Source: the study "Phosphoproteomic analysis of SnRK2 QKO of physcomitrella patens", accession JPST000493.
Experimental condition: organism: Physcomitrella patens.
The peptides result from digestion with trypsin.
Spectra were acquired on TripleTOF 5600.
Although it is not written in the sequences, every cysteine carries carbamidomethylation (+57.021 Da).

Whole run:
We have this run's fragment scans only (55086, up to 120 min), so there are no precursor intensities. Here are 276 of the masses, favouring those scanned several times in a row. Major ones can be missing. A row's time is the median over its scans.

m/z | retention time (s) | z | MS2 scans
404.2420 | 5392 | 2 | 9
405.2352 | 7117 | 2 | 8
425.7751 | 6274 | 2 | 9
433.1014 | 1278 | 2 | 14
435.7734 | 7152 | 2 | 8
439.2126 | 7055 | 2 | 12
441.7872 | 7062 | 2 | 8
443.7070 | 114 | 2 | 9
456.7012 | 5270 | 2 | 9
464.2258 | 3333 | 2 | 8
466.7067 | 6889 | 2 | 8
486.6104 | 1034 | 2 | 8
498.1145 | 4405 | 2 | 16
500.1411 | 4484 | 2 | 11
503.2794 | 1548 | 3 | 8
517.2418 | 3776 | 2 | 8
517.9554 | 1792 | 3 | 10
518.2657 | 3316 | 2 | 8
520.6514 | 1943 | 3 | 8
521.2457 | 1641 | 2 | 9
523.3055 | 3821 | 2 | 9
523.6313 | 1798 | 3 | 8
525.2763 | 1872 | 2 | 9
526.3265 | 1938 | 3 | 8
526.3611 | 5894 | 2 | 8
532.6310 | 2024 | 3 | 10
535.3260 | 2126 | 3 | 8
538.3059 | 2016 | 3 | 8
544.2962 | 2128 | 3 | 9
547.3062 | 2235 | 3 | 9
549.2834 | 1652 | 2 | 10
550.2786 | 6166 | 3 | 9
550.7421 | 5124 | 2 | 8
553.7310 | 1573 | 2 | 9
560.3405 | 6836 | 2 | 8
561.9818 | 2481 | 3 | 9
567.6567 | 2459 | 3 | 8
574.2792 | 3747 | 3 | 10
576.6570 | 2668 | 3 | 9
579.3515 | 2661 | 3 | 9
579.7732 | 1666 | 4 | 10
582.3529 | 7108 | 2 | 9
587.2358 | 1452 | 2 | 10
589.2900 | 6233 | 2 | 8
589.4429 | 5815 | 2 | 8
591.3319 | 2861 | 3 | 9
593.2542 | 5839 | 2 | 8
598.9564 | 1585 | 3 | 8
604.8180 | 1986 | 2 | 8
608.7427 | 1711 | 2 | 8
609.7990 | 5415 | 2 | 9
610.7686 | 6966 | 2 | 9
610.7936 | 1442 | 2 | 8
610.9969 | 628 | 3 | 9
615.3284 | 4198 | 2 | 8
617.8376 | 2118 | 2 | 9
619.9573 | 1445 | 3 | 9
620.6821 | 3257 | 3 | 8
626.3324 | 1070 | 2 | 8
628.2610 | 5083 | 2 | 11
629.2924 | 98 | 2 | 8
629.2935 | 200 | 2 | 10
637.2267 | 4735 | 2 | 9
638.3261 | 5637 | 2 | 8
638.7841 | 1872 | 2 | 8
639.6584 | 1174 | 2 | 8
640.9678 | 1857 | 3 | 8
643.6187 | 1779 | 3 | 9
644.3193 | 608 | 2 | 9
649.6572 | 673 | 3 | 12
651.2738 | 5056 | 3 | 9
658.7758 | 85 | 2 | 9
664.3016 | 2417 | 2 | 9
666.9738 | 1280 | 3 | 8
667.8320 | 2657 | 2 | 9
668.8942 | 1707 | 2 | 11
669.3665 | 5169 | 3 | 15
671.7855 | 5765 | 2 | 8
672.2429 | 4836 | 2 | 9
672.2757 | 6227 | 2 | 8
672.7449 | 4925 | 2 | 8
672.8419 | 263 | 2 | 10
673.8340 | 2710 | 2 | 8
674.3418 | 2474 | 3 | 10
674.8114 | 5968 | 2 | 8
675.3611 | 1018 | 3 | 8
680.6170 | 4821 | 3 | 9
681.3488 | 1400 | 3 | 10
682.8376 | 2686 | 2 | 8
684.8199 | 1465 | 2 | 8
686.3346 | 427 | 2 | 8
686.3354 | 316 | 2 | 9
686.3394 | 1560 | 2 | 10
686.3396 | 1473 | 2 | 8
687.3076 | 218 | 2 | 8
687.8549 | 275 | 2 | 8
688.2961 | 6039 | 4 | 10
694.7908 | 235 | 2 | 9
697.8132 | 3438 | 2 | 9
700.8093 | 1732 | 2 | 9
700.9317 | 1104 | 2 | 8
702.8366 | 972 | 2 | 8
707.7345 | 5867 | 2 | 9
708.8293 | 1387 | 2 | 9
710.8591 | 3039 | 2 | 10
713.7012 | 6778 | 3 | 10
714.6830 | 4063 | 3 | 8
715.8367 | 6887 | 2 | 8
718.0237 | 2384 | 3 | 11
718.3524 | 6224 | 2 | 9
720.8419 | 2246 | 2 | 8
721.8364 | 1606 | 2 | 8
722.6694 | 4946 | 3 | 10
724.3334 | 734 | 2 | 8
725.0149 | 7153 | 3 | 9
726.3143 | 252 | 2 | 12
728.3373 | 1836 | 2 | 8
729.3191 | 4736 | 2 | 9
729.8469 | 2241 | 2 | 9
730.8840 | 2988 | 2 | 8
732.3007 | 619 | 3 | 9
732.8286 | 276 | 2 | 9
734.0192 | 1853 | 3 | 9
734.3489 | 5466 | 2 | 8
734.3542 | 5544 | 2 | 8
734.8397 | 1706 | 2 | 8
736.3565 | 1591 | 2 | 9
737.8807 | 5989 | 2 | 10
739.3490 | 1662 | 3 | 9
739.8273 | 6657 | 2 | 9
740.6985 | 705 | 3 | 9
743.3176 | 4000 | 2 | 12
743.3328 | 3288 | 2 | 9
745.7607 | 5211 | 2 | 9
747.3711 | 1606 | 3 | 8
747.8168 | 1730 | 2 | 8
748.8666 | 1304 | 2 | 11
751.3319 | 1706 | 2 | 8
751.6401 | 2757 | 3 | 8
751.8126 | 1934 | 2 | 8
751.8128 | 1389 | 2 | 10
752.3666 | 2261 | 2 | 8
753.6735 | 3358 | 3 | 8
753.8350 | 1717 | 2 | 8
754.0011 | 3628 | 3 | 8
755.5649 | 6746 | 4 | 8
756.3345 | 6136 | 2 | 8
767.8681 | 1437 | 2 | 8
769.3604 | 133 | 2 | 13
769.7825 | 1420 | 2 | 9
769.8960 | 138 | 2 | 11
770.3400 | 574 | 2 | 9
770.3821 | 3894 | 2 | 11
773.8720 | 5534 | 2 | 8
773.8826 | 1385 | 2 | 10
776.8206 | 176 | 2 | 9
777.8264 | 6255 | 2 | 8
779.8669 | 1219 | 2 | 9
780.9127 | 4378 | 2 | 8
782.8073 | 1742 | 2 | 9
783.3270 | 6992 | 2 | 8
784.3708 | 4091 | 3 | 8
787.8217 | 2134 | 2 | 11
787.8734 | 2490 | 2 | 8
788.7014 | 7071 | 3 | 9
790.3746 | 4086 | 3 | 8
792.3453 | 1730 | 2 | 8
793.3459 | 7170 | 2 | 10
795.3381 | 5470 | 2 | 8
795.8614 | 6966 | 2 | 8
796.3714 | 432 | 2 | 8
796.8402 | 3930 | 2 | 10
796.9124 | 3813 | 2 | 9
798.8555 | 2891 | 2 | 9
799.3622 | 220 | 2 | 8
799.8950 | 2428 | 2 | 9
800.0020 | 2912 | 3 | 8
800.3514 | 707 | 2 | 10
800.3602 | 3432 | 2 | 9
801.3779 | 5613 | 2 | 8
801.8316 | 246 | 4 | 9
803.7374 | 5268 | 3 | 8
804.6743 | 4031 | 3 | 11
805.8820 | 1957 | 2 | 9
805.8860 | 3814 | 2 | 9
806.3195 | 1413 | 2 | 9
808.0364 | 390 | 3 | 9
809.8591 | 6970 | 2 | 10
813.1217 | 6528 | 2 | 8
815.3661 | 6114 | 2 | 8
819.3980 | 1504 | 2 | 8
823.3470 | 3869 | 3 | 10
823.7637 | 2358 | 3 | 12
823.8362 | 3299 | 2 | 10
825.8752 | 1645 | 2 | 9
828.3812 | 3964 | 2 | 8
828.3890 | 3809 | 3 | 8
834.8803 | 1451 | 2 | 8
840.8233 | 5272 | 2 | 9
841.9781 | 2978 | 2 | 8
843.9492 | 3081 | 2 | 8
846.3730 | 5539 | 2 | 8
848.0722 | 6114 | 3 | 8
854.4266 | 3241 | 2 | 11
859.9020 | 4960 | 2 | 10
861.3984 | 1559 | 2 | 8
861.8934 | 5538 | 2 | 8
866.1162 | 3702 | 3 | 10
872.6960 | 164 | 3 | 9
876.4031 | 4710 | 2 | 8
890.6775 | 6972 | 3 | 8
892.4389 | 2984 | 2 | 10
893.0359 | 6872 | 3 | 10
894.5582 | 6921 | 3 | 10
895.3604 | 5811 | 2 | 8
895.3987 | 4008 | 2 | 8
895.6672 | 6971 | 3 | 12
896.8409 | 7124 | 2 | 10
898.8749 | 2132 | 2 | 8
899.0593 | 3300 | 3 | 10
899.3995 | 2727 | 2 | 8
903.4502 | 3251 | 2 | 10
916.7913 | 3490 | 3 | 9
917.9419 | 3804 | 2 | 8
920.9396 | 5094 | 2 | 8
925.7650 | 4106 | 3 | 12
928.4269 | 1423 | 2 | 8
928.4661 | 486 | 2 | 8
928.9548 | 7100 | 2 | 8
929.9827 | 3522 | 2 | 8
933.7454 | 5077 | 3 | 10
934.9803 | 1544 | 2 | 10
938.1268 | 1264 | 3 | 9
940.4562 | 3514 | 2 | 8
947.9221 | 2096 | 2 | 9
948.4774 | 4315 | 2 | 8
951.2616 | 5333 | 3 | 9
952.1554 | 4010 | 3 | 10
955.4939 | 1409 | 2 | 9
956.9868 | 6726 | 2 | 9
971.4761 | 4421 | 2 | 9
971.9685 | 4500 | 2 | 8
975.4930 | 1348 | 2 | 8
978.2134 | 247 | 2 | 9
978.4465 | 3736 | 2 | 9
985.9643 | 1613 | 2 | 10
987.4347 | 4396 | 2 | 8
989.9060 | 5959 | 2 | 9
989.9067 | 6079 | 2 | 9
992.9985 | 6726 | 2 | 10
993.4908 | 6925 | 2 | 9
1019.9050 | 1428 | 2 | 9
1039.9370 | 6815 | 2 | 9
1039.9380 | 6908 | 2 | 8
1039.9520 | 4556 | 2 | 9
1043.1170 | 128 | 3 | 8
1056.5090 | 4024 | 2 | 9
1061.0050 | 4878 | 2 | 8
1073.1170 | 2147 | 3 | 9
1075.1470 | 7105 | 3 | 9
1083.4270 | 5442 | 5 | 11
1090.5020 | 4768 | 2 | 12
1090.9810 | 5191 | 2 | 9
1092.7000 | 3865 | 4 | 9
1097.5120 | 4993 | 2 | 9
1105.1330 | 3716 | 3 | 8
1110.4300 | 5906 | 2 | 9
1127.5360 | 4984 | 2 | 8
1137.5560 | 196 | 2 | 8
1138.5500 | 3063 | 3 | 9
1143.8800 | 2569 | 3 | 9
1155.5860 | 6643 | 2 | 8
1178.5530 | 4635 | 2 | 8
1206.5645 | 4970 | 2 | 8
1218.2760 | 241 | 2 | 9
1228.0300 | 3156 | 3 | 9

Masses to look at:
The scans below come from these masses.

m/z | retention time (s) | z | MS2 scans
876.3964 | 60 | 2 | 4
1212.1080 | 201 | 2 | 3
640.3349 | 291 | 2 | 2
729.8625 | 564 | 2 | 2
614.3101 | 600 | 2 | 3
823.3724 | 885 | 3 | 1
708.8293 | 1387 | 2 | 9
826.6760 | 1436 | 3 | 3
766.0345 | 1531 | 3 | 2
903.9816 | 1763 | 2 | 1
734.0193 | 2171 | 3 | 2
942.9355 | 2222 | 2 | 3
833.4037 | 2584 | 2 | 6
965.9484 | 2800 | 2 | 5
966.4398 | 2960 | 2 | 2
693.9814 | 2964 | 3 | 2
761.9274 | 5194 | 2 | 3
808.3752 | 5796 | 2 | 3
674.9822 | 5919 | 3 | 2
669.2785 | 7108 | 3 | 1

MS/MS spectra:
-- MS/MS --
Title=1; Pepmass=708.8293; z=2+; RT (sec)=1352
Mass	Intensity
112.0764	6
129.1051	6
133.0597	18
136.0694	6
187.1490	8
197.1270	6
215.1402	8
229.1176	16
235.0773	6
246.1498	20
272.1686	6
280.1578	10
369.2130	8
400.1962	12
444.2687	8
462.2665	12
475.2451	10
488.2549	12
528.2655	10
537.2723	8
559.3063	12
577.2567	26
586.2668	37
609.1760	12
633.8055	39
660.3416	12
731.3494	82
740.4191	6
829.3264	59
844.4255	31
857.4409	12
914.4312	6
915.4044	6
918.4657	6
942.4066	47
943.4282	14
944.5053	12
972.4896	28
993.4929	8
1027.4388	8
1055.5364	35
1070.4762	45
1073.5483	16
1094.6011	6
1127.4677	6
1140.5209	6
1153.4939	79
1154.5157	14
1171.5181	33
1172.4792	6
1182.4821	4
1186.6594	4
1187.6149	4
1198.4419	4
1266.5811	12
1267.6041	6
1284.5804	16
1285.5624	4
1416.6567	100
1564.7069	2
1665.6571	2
Peptide call: RVYS[Phospho]AGDIQTLN
Certainty: near certain
Assignments:
  133.06 y1
  475.25 y4
  829.33 b7
  942.41 b8
  1070.48 b9
  1171.52 b10
  586.27 b10^2
  1284.58 b11
  229.12 y2-NH3
  488.25 b4-H3PO4
  559.31 b5-H3PO4
  731.35 b7-H3PO4
  844.43 b8-H3PO4
  972.49 b9-H3PO4
  1073.55 b10-H3PO4
  1153.49 b10-H2O
  537.27 b10-H3PO4^2
  577.26 b10-H2O^2
  1266.58 b11-H2O
  633.81 b11-H2O^2
  1416.66 precursor
  197.13 internal TL-H2O
  215.14 internal TL

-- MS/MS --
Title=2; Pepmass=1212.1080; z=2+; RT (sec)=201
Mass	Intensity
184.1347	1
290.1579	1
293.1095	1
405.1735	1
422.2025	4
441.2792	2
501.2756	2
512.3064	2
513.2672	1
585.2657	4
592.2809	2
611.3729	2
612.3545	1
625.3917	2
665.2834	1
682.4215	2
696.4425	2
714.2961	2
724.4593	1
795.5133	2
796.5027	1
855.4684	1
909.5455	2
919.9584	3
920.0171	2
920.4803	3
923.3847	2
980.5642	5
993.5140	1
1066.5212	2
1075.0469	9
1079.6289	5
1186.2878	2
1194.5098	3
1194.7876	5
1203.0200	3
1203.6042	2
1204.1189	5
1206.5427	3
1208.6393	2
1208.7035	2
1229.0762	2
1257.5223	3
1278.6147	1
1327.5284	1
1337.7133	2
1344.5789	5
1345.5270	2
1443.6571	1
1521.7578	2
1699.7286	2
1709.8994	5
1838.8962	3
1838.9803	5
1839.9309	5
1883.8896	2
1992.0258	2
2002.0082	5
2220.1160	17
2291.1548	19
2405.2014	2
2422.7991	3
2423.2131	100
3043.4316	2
Peptide call: LVEVVAIANAVSGNKDEEYFAAN
Certainty: near certain
Assignments:
  422.20 y4
  585.27 y5
  714.30 y6
  1257.52 y11
  1344.58 y12
  1443.66 y13
  1699.73 y16
  1883.89 y18
  441.28 b4
  611.37 b6
  724.46 b7
  795.51 b8
  909.55 b9
  980.56 b10
  1079.63 b11
  1709.90 b17
  855.47 b17^2
  1838.98 b18
  2002.01 b19
  1075.05 b20^2
  2220.12 b21
  2291.15 b22
  405.17 y4-NH3
  1327.53 y12-NH3
  1066.52 b20-NH3^2
  1203.60 precursor-NH3^2
  2423.21 precursor

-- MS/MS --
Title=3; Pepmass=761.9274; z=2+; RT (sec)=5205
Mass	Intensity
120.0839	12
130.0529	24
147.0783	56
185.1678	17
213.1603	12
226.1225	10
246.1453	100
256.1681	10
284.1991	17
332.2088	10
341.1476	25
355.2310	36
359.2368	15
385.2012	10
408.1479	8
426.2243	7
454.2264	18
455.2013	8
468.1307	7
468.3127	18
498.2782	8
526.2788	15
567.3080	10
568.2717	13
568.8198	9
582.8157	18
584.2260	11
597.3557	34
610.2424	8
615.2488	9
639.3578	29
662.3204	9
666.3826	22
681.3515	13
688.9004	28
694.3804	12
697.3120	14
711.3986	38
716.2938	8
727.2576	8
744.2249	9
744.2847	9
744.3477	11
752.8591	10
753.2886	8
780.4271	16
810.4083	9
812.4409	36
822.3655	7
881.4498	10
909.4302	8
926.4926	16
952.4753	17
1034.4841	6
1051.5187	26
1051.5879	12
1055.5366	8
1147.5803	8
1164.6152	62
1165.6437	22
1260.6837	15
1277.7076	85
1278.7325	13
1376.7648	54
Peptide call: VIAAIENPQDIIVQ
Certainty: near certain
Assignments:
  147.08 y1
  246.15 y2
  812.44 y7
  926.49 y8
  1055.54 y9
  213.16 b2
  284.20 b3
  355.23 b4
  468.31 b5
  597.36 b6
  711.40 b7
  1164.62 b11
  1277.71 b12
  1376.76 b13
  694.38 b7-NH3
  1147.58 b11-NH3
  1260.68 b12-NH3
  185.17 a2
  454.23 internal IENP
  567.31 internal PQDII
  666.38 internal PQDIIV

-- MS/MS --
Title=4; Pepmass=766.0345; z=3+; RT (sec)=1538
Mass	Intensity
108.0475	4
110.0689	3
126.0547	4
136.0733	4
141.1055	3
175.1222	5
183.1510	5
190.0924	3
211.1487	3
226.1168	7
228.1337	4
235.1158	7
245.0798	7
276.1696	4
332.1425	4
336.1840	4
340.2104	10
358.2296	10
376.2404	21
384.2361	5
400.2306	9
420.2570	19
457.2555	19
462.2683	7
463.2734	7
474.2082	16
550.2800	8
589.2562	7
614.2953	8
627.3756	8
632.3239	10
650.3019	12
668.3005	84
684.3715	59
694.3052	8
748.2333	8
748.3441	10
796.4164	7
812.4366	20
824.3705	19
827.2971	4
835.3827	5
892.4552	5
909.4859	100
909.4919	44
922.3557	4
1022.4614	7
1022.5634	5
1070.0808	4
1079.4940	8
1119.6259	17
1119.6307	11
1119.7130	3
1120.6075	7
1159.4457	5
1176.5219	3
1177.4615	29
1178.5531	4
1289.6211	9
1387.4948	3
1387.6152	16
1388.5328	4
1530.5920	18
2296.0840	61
Peptide call: FSPHTNS[Phospho]APSAPLPQGGIGGPAR
Certainty: toss-up
Other possibilities: FS[Phospho]PHTNSAPSAPLPQGGIGGPAR (toss-up); FSPHT[Phospho]NSAPSAPLPQGGIGGPAR (long shot)
Assignments (first sequence):
  175.12 y1
  400.23 y4
  457.26 y5
  684.37 y8
  812.44 y9
  909.49 y10
  1022.56 y11
  1119.63 y12
  235.12 b4^2
  922.36 b8
  1177.46 b11
  1387.62 b13
  694.31 b13^2
  835.38 b16^2
  892.46 y10-NH3
  824.37 b8-H3PO4
  1079.49 b11-H3PO4
  1159.45 b11-H2O
  1176.52 b12-H3PO4
  1289.62 b13-H3PO4
  2296.08 precursor
  226.12 internal GPA
  228.13 internal GGI
  110.07 immonium H

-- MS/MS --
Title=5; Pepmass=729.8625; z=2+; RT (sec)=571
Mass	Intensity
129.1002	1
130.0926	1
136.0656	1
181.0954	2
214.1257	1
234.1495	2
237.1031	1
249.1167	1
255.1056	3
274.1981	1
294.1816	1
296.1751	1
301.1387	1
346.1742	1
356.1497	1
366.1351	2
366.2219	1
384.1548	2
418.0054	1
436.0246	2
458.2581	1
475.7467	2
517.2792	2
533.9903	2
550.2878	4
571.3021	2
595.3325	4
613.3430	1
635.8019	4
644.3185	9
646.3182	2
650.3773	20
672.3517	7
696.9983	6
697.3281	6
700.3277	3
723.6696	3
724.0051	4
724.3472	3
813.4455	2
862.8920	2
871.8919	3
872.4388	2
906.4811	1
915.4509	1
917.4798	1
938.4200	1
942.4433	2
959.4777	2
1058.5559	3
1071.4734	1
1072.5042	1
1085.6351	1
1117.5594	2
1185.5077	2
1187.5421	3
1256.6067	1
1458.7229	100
Peptide call: DREVAELEENVR
Certainty: very likely
Assignments:
  517.28 y4
  646.32 y5
  959.48 y8
  1058.56 y9
  672.35 y11^2
  700.33 b6
  942.44 b8
  255.11 b2-NH3
  384.15 b3-NH3
  1458.72 precursor

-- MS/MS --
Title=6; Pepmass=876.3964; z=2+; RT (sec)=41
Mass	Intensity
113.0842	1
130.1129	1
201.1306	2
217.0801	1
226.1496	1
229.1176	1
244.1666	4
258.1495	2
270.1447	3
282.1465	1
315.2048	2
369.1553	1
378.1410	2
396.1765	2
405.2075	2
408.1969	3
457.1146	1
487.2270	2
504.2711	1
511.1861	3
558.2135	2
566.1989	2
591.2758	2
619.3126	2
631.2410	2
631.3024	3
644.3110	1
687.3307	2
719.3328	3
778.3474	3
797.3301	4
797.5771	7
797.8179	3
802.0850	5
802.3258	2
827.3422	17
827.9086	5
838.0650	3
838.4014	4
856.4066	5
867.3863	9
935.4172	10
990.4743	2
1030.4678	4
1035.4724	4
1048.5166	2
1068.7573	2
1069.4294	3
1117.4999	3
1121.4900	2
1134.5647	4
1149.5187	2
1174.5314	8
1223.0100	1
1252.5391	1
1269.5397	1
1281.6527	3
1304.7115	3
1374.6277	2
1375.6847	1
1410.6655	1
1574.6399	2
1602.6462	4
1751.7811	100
Peptide call: LPS[Phospho]SLGSSSGPASGGDAPK
Certainty: very likely
Assignments:
  244.17 y2
  315.20 y3
  631.30 y7
  856.41 y10
  1030.47 y12
  1117.50 y13
  1174.53 y14
  644.31 y15^2
  1374.63 y16
  378.14 b3
  1121.49 b12
  838.40 y10-H2O
  1410.67 b17-H3PO4
  867.39 precursor-H2O^2
  1751.78 precursor

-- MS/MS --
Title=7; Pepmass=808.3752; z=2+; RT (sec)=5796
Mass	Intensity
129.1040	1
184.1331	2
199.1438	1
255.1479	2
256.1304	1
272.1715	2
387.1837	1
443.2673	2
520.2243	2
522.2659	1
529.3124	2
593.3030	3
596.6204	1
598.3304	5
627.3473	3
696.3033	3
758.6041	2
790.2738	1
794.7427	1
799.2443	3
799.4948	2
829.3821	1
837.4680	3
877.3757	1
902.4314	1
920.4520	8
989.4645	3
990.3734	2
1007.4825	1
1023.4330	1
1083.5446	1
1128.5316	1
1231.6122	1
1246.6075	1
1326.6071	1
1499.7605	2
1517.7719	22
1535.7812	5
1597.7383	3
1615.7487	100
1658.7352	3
Peptide call: SSVVRS[Phospho]PTEASYPR
Certainty: likely
Other possibilities: S[Phospho]SVVRSPTEASYPR (long shot); SS[Phospho]VVRSPTEASYPR (long shot)
Assignments (first sequence):
  272.17 y2
  522.27 y4
  593.30 y5
  920.45 y8
  529.31 b5
  696.30 b6
  1023.43 b9
  255.15 y2-NH3
  902.43 y8-H2O
  989.46 y9-H3PO4
  256.13 b3-H2O
  598.33 b6-H3PO4
  877.38 b8-NH3
  1083.54 b11-H3PO4
  1246.61 b12-H3PO4
  1615.75 precursor

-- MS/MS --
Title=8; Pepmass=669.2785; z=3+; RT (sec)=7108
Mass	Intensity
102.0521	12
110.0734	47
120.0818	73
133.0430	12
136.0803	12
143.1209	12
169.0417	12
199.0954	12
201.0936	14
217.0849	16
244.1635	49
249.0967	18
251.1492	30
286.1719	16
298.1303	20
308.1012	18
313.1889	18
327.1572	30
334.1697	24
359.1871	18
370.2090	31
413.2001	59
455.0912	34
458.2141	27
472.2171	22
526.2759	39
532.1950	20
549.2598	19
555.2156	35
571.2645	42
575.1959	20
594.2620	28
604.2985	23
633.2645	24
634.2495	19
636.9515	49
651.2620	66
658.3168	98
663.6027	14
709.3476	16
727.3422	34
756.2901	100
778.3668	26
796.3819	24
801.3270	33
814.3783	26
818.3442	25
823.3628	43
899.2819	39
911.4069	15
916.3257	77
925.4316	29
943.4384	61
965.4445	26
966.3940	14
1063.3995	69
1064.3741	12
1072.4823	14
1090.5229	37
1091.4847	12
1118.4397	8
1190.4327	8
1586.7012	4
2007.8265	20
Peptide call: FQHLSNSEFCSNSGS[Phospho]PK
Certainty: near certain
Assignments:
  244.16 y2
  555.22 y5
  756.29 y7
  916.33 y8
  1063.40 y9
  532.20 y9^2
  413.20 b3
  526.28 b4
  727.34 b6
  814.38 b7
  943.44 b8
  472.22 b8^2
  313.19 y3-H3PO4
  370.21 y4-H3PO4
  651.26 y6-H2O
  658.32 y7-H3PO4
  818.34 y8-H3PO4
  899.28 y8-NH3
  709.35 b6-H2O
  796.38 b7-H2O
  925.43 b8-H2O
  1072.48 b9-H2O
  663.60 precursor-NH3^3
  251.15 internal HL
  110.07 immonium H
  120.08 immonium F
  133.04 immonium C(cam)

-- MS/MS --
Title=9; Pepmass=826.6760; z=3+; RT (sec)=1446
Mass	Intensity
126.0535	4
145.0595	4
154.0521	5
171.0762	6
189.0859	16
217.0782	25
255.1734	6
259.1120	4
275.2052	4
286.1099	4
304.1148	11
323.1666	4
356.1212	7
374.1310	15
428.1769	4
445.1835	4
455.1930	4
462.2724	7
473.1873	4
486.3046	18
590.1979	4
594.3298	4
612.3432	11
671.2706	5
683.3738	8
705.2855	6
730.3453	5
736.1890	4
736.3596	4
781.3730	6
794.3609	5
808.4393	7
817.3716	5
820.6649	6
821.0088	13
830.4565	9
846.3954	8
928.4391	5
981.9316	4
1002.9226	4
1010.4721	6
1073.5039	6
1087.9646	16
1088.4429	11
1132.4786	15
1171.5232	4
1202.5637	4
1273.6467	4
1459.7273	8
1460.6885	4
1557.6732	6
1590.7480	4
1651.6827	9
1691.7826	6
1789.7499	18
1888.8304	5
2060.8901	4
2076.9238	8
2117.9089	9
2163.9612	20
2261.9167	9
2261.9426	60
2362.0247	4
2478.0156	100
Peptide call: SESGGGDVTMGEAENEFAGS[Phospho]PNKK
Certainty: near certain
Assignments:
  275.21 y2
  486.30 y4
  781.37 y7
  928.44 y8
  1171.52 y10
  1557.67 y14
  1789.75 y16
  1888.83 y17
  2060.89 y19
  2117.91 y20
  1087.96 y21^2
  2261.94 y22
  217.08 b2
  304.11 b3
  590.20 b7
  612.34 y6-H3PO4
  683.37 y7-H3PO4
  830.46 y8-H3PO4
  1202.56 y11-H3PO4
  1273.65 y12-H3PO4
  730.35 y14-H3PO4^2
  1590.75 y15-H3PO4
  1691.78 y16-H3PO4
  846.40 y16-H3PO4^2
  981.93 y19-H3PO4^2
  1010.47 y20-H3PO4^2
  2076.92 y21-H3PO4
  2163.96 y22-H3PO4
  286.11 b3-H2O
  671.27 b8-H2O
  189.09 a2
  820.66 precursor-H2O^3
  821.01 precursor-NH3^3
  2478.02 precursor

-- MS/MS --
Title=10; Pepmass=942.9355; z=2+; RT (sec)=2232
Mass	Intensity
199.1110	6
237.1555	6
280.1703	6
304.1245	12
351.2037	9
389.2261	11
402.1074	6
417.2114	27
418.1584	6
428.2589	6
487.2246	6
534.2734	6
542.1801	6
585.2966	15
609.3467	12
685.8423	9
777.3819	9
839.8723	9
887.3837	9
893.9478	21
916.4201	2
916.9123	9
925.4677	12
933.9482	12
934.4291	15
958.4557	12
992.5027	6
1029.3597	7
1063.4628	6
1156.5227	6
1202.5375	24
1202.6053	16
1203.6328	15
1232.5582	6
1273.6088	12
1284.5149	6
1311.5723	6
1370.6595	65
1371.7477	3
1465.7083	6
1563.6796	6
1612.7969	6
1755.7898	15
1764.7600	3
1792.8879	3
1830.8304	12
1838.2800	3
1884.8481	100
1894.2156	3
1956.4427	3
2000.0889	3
Peptide call: S[Phospho]FSLPAPFYGESSLFR
Certainty: likely
Other possibilities: SFS[Phospho]LPAPFYGESSLFR (long shot)
Assignments (first sequence):
  609.35 y5
  958.46 y8
  1202.61 y10
  1273.61 y11
  1370.66 y12
  685.84 y12^2
  402.11 b3
  1563.68 b14
  777.38 y7-H2O
  304.12 b3-H3PO4
  417.21 b4-H3PO4
  585.30 b6-H3PO4
  992.50 b9-H3PO4
  1465.71 b14-H3PO4
  1612.80 b15-H3PO4
  893.95 precursor-H3PO4^2
  934.43 precursor-NH3^2

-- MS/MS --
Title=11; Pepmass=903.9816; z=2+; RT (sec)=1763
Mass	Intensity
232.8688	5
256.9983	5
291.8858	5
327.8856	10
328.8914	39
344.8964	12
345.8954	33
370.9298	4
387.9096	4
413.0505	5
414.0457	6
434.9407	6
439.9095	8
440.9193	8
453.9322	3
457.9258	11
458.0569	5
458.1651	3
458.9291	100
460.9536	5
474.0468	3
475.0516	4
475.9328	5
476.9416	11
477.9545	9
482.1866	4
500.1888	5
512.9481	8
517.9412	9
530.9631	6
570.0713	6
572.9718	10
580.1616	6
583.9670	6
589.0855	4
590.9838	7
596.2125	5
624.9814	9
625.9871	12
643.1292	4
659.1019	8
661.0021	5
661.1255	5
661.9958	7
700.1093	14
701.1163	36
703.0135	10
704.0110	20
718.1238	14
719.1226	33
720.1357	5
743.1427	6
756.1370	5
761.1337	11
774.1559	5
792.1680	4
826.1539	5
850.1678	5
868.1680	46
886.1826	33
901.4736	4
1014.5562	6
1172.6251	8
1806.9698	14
Peptide call: YVSATISALEEVVQAAR
Certainty: toss-up
Assignments:
  901.47 y8
  1014.56 y9
  1172.63 y11
  1806.97 precursor

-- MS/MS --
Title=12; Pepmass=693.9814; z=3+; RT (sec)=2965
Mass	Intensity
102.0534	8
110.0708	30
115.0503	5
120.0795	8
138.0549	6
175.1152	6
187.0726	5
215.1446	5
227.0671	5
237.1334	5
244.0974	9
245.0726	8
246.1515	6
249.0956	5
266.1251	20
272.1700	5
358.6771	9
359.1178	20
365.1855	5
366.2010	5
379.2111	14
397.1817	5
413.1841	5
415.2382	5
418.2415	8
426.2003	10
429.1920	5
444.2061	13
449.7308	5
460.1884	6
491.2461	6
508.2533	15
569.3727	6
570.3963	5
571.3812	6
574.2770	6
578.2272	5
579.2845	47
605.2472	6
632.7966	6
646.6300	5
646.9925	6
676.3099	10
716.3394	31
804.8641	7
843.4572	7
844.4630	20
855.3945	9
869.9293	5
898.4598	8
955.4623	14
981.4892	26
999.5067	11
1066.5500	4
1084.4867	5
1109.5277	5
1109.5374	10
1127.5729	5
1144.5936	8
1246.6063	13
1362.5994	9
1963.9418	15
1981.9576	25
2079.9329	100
Peptide call: GGEDLFVHQTS[Phospho]IHAEGFR
Certainty: near certain
Assignments:
  379.21 y3
  508.25 y4
  579.28 y5
  716.34 y6
  358.68 y6^2
  1362.60 y11
  804.86 y13^2
  115.05 b2
  244.10 b3
  359.12 b4
  855.39 b8
  1084.49 b10
  898.46 y8-H3PO4
  449.73 y8-H3PO4^2
  999.51 y9-H3PO4
  1127.57 y10-H3PO4
  869.93 y15-H3PO4^2
  2079.93 precursor
  102.05 immonium E
  110.07 immonium H
  120.08 immonium F

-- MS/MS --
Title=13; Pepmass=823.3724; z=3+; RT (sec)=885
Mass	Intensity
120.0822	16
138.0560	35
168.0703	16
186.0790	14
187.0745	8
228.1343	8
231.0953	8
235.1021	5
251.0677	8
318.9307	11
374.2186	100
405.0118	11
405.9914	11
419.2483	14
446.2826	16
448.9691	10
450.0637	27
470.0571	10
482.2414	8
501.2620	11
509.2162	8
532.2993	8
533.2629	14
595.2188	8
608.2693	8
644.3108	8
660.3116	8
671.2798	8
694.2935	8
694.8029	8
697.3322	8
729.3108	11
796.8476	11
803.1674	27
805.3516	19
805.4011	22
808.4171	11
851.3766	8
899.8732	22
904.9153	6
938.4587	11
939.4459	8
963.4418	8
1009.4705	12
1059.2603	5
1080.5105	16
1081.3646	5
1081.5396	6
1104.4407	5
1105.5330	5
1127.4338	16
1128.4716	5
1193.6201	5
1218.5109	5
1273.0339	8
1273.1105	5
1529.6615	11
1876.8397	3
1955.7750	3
Peptide call: HDGQAVTCEEFLAAMFDANNVK picked at isotope +1
Certainty: very likely
Assignments:
  938.46 y8
  1009.47 y9
  1080.51 y10
  1193.62 y11
  509.22 b5
  608.27 b6
  1127.43 b10
  694.29 b12^2
  1529.66 b14
  120.08 immonium F

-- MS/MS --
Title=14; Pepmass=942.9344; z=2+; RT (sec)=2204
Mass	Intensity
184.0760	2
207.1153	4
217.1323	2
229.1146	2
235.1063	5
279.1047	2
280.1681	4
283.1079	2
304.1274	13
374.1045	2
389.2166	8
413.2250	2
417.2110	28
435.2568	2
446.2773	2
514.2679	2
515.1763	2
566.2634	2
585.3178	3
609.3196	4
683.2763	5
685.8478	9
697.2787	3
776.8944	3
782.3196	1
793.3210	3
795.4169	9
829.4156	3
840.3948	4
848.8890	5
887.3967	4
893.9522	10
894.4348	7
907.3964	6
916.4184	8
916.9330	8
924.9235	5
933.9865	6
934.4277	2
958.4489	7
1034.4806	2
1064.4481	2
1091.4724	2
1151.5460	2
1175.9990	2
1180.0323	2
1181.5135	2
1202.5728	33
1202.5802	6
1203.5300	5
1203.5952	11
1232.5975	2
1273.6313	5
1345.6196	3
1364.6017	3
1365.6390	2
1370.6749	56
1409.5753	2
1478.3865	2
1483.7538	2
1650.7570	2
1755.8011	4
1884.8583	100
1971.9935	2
Peptide call: SFS[Phospho]LPAPFYGESSLFR
Certainty: very likely
Assignments:
  958.45 y8
  1202.58 y10
  1273.63 y11
  1370.67 y12
  685.85 y12^2
  1483.75 y13
  1650.76 y14
  235.11 b2
  683.28 b6
  776.89 y14-H3PO4^2
  304.13 b3-H3PO4
  417.21 b4-H3PO4
  514.27 b5-H3PO4
  829.42 b8-H3PO4
  207.12 a2
  374.10 a3
  893.95 precursor-H3PO4^2
  934.43 precursor-NH3^2
  1884.86 precursor

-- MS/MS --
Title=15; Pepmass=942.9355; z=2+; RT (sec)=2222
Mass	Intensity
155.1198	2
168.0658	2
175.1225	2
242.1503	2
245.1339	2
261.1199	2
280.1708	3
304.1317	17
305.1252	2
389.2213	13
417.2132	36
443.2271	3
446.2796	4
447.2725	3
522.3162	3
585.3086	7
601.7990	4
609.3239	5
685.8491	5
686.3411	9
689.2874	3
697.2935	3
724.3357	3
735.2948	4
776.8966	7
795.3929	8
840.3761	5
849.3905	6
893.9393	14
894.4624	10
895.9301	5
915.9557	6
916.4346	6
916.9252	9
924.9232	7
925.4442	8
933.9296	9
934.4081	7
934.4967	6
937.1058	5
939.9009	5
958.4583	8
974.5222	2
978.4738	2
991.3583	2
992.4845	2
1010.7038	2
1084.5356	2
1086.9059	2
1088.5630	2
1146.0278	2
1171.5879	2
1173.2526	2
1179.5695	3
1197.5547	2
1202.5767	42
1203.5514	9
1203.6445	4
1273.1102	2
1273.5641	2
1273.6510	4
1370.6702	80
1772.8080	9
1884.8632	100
Peptide call: SFS[Phospho]LPAPFYGESSLFR
Certainty: toss-up
Other possibilities: S[Phospho]FSLPAPFYGESSLFR (toss-up)
Assignments (first sequence):
  609.32 y5
  795.39 y7
  958.46 y8
  1202.58 y10
  601.80 y10^2
  1370.67 y12
  685.85 y12^2
  776.90 y14-H3PO4^2
  304.13 b3-H3PO4
  417.21 b4-H3PO4
  585.31 b6-H3PO4
  992.48 b9-H3PO4
  893.94 precursor-H3PO4^2
  933.93 precursor-H2O^2
  934.41 precursor-NH3^2

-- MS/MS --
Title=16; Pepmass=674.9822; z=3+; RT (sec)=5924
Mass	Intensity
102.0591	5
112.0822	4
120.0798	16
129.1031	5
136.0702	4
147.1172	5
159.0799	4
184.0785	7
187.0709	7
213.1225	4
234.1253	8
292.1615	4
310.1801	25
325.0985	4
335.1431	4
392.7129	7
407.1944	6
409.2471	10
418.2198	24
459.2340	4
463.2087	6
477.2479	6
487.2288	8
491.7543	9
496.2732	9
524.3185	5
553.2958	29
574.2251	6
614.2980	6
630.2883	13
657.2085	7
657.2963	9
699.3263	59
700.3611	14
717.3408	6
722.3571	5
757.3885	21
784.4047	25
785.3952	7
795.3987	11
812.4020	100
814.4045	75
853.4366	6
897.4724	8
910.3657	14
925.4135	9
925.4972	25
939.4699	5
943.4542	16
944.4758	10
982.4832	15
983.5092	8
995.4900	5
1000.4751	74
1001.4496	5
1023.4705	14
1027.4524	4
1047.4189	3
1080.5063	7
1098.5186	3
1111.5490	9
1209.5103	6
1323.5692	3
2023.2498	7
Peptide call: NFRPDS[Phospho]LLGEGGFGSVYK
Certainty: near certain
Assignments:
  310.18 y2
  409.25 y3
  496.27 y4
  553.30 y5
  700.36 y6
  757.39 y7
  814.40 y8
  943.45 y9
  1000.48 y10
  418.22 b3
  630.29 b5
  910.37 b7
  1023.47 b8
  1080.51 b9
  1209.51 b10
  1323.57 b12
  129.10 y1-H2O
  699.33 b6-H3PO4
  812.40 b7-H3PO4
  925.50 b8-H3PO4
  491.75 b9-H3PO4^2
  1111.55 b10-H3PO4
  234.13 a2
  187.07 internal GE
  407.19 internal GSVY
  120.08 immonium F

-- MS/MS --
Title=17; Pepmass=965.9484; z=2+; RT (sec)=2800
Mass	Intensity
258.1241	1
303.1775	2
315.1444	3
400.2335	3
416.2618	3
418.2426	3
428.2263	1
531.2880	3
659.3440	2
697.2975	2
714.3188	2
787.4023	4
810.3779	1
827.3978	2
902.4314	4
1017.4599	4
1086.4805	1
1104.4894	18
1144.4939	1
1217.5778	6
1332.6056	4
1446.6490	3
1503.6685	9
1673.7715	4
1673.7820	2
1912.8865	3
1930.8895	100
Peptide call: WAGLGNDISDDQQDIQR
Certainty: near certain
Assignments:
  303.18 y2
  416.26 y3
  531.29 y4
  659.34 y5
  787.40 y6
  902.43 y7
  1017.46 y8
  1104.49 y9
  1217.58 y10
  1332.61 y11
  1446.65 y12
  1503.67 y13
  1673.77 y15
  258.12 b2
  315.14 b3
  428.23 b4
  714.32 b7
  827.40 b8
  1144.49 b11
  1086.48 y9-H2O
  697.30 b7-NH3
  810.38 b8-NH3
  400.23 a4
  1930.89 precursor

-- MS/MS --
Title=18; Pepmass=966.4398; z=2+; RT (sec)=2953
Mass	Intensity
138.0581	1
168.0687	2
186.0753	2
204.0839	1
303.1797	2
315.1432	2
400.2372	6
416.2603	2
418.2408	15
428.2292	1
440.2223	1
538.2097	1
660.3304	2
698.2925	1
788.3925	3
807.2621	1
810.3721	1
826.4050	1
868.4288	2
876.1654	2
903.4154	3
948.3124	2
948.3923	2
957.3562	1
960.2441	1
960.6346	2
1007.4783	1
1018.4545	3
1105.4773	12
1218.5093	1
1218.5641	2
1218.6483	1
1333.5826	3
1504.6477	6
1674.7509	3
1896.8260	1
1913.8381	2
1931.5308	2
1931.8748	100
Relative to scan 17, this peptide measures about 0.98 Da heavier. Shared peaks include that scan's b3, b4, y2 and y3. Shifted by that mass: scan 17's y5 to 660.33, y6 to 788.39, y7 to 903.42, y8 to 1018.45, y9 to 1105.48.
Peptide call: WAGLGNDISDDQQ[Deamidated]DIQR
Certainty: very likely
Assignments:
  303.18 y2
  416.26 y3
  660.33 y5
  788.39 y6
  903.42 y7
  1018.45 y8
  1105.48 y9
  1218.56 y10
  1333.58 y11
  1504.65 y13
  1674.75 y15
  315.14 b3
  428.23 b4
  810.37 b8-NH3
  400.24 a4
  1931.87 precursor

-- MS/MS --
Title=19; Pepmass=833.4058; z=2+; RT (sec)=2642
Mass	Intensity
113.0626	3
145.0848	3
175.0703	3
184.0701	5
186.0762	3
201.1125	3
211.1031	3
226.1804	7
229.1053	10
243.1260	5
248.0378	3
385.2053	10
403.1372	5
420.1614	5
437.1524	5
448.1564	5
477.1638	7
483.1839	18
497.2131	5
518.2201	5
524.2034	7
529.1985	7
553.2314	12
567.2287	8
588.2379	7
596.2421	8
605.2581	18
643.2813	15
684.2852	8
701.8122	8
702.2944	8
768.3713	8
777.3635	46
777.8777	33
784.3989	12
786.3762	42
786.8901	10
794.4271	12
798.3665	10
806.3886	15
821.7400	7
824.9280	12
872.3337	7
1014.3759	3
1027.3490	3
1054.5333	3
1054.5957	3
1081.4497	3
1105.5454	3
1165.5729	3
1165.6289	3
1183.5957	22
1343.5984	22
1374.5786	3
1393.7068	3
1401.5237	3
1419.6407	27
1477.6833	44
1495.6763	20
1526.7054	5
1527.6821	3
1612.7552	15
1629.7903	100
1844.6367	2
Peptide call: not identified

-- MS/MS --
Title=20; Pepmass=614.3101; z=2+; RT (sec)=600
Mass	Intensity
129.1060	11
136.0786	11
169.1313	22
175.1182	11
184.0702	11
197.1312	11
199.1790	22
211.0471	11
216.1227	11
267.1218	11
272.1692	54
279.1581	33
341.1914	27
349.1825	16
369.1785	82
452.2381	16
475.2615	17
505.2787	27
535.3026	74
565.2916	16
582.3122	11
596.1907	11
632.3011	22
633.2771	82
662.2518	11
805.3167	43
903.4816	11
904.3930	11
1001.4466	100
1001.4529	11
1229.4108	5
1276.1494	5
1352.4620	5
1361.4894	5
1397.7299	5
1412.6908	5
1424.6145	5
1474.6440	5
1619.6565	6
Peptide call: LIPVGDPPS[Phospho]PR
Certainty: near certain
Assignments:
  175.12 y1
  272.17 y2
  633.28 y5
  805.32 y7
  904.39 y8
  1001.45 y9
  341.19 y3-H3PO4
  535.30 y5-H3PO4
  903.48 y9-H3PO4
  452.24 y9-H3PO4^2
  199.18 a2
  369.18 internal PVGD

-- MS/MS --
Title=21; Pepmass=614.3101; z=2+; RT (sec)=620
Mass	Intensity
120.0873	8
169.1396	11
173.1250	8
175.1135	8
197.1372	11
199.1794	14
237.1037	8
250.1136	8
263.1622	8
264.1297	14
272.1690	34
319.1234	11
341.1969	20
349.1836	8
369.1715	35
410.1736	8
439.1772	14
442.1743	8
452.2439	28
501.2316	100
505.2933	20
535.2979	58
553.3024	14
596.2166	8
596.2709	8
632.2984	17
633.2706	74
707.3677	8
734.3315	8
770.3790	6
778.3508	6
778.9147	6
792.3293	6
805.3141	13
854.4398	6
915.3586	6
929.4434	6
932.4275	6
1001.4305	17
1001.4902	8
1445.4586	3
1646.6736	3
The same precursor as scan 20 and at about the same time. The peaks in common include that scan's y2, y5, y7 and y9.
Peptide call: LIPVGDPPS[Phospho]PR
Certainty: near certain
Assignments:
  272.17 y2
  439.18 y3
  633.27 y5
  805.31 y7
  1001.43 y9
  501.23 y9^2
  341.20 y3-H3PO4
  535.30 y5-H3PO4
  452.24 y9-H3PO4^2
  199.18 a2
  369.17 internal PVGD

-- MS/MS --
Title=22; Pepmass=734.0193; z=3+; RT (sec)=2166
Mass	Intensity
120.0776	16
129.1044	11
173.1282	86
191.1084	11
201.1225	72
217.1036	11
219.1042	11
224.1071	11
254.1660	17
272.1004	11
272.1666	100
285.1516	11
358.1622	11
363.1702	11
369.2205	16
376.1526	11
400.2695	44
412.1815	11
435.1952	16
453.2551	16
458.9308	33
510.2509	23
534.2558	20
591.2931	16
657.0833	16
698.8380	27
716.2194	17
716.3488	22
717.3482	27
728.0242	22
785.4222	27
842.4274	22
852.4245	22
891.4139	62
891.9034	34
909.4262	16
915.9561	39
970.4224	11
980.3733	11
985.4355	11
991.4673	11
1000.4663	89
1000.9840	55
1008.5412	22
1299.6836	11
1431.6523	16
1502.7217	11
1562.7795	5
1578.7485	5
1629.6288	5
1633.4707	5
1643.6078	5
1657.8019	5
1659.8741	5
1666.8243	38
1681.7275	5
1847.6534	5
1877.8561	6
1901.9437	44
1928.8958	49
Peptide call: SLAFDGNVS[Phospho]SVVGDRESPRK
Certainty: toss-up
Other possibilities: SLAFDGNVSSVVGDRES[Phospho]PRK (long shot)
Assignments (first sequence):
  400.27 y3
  698.84 y12^2
  891.41 y16^2
  1928.90 y17
  1000.47 y18^2
  201.12 b2
  534.26 b5
  842.43 y16-H3PO4^2
  915.96 y17-H3PO4^2
  1901.94 y18-H3PO4
  991.47 y18-H2O^2
  891.90 b17-H2O^2
  173.13 a2
  728.02 precursor-H2O^3

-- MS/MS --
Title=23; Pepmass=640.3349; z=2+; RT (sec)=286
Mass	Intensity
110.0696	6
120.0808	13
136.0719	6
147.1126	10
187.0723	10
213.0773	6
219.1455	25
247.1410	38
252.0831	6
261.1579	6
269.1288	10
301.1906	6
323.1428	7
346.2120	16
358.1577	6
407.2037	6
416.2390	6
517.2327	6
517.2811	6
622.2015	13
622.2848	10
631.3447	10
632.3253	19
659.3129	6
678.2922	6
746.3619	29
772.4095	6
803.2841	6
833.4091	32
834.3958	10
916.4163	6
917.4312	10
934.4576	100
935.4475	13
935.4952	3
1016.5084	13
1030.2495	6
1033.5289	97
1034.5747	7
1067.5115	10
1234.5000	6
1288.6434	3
Peptide call: FVVTSNGESLAR
Certainty: very likely
Assignments:
  833.41 y8
  934.46 y9
  1033.53 y10
  247.14 b2
  346.21 b3
  834.40 b8
  917.43 y9-NH3
  1016.51 b10-H2O
  219.15 a2
  187.07 internal GE
  120.08 immonium F

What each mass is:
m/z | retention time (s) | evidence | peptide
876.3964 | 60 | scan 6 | LPS[Phospho]SLGSSSGPASGGDAPK
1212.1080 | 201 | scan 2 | LVEVVAIANAVSGNKDEEYFAAN
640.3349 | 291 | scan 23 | FVVTSNGESLAR
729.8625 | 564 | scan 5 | DREVAELEENVR
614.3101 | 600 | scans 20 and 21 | LIPVGDPPS[Phospho]PR
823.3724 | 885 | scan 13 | HDGQAVTCEEFLAAMFDANNVK picked at isotope +1
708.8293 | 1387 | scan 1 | RVYS[Phospho]AGDIQTLN
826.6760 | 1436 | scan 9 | SESGGGDVTMGEAENEFAGS[Phospho]PNKK
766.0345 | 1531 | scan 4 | FSPHTNS[Phospho]APSAPLPQGGIGGPAR (site uncertain)
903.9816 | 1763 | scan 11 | YVSATISALEEVVQAAR (uncertain)
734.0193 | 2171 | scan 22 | SLAFDGNVS[Phospho]SVVGDRESPRK (site uncertain)
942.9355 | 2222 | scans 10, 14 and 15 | SFS[Phospho]LPAPFYGESSLFR
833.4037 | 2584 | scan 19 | unknown
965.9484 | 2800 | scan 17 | WAGLGNDISDDQQDIQR
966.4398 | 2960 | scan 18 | WAGLGNDISDDQQ[Deamidated]DIQR
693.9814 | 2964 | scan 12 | GGEDLFVHQTS[Phospho]IHAEGFR
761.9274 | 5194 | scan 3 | VIAAIENPQDIIVQ
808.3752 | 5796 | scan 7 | SSVVRS[Phospho]PTEASYPR (site uncertain)
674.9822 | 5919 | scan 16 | NFRPDS[Phospho]LLGEGGFGSVYK
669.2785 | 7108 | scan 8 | FQHLSNSEFCSNSGS[Phospho]PK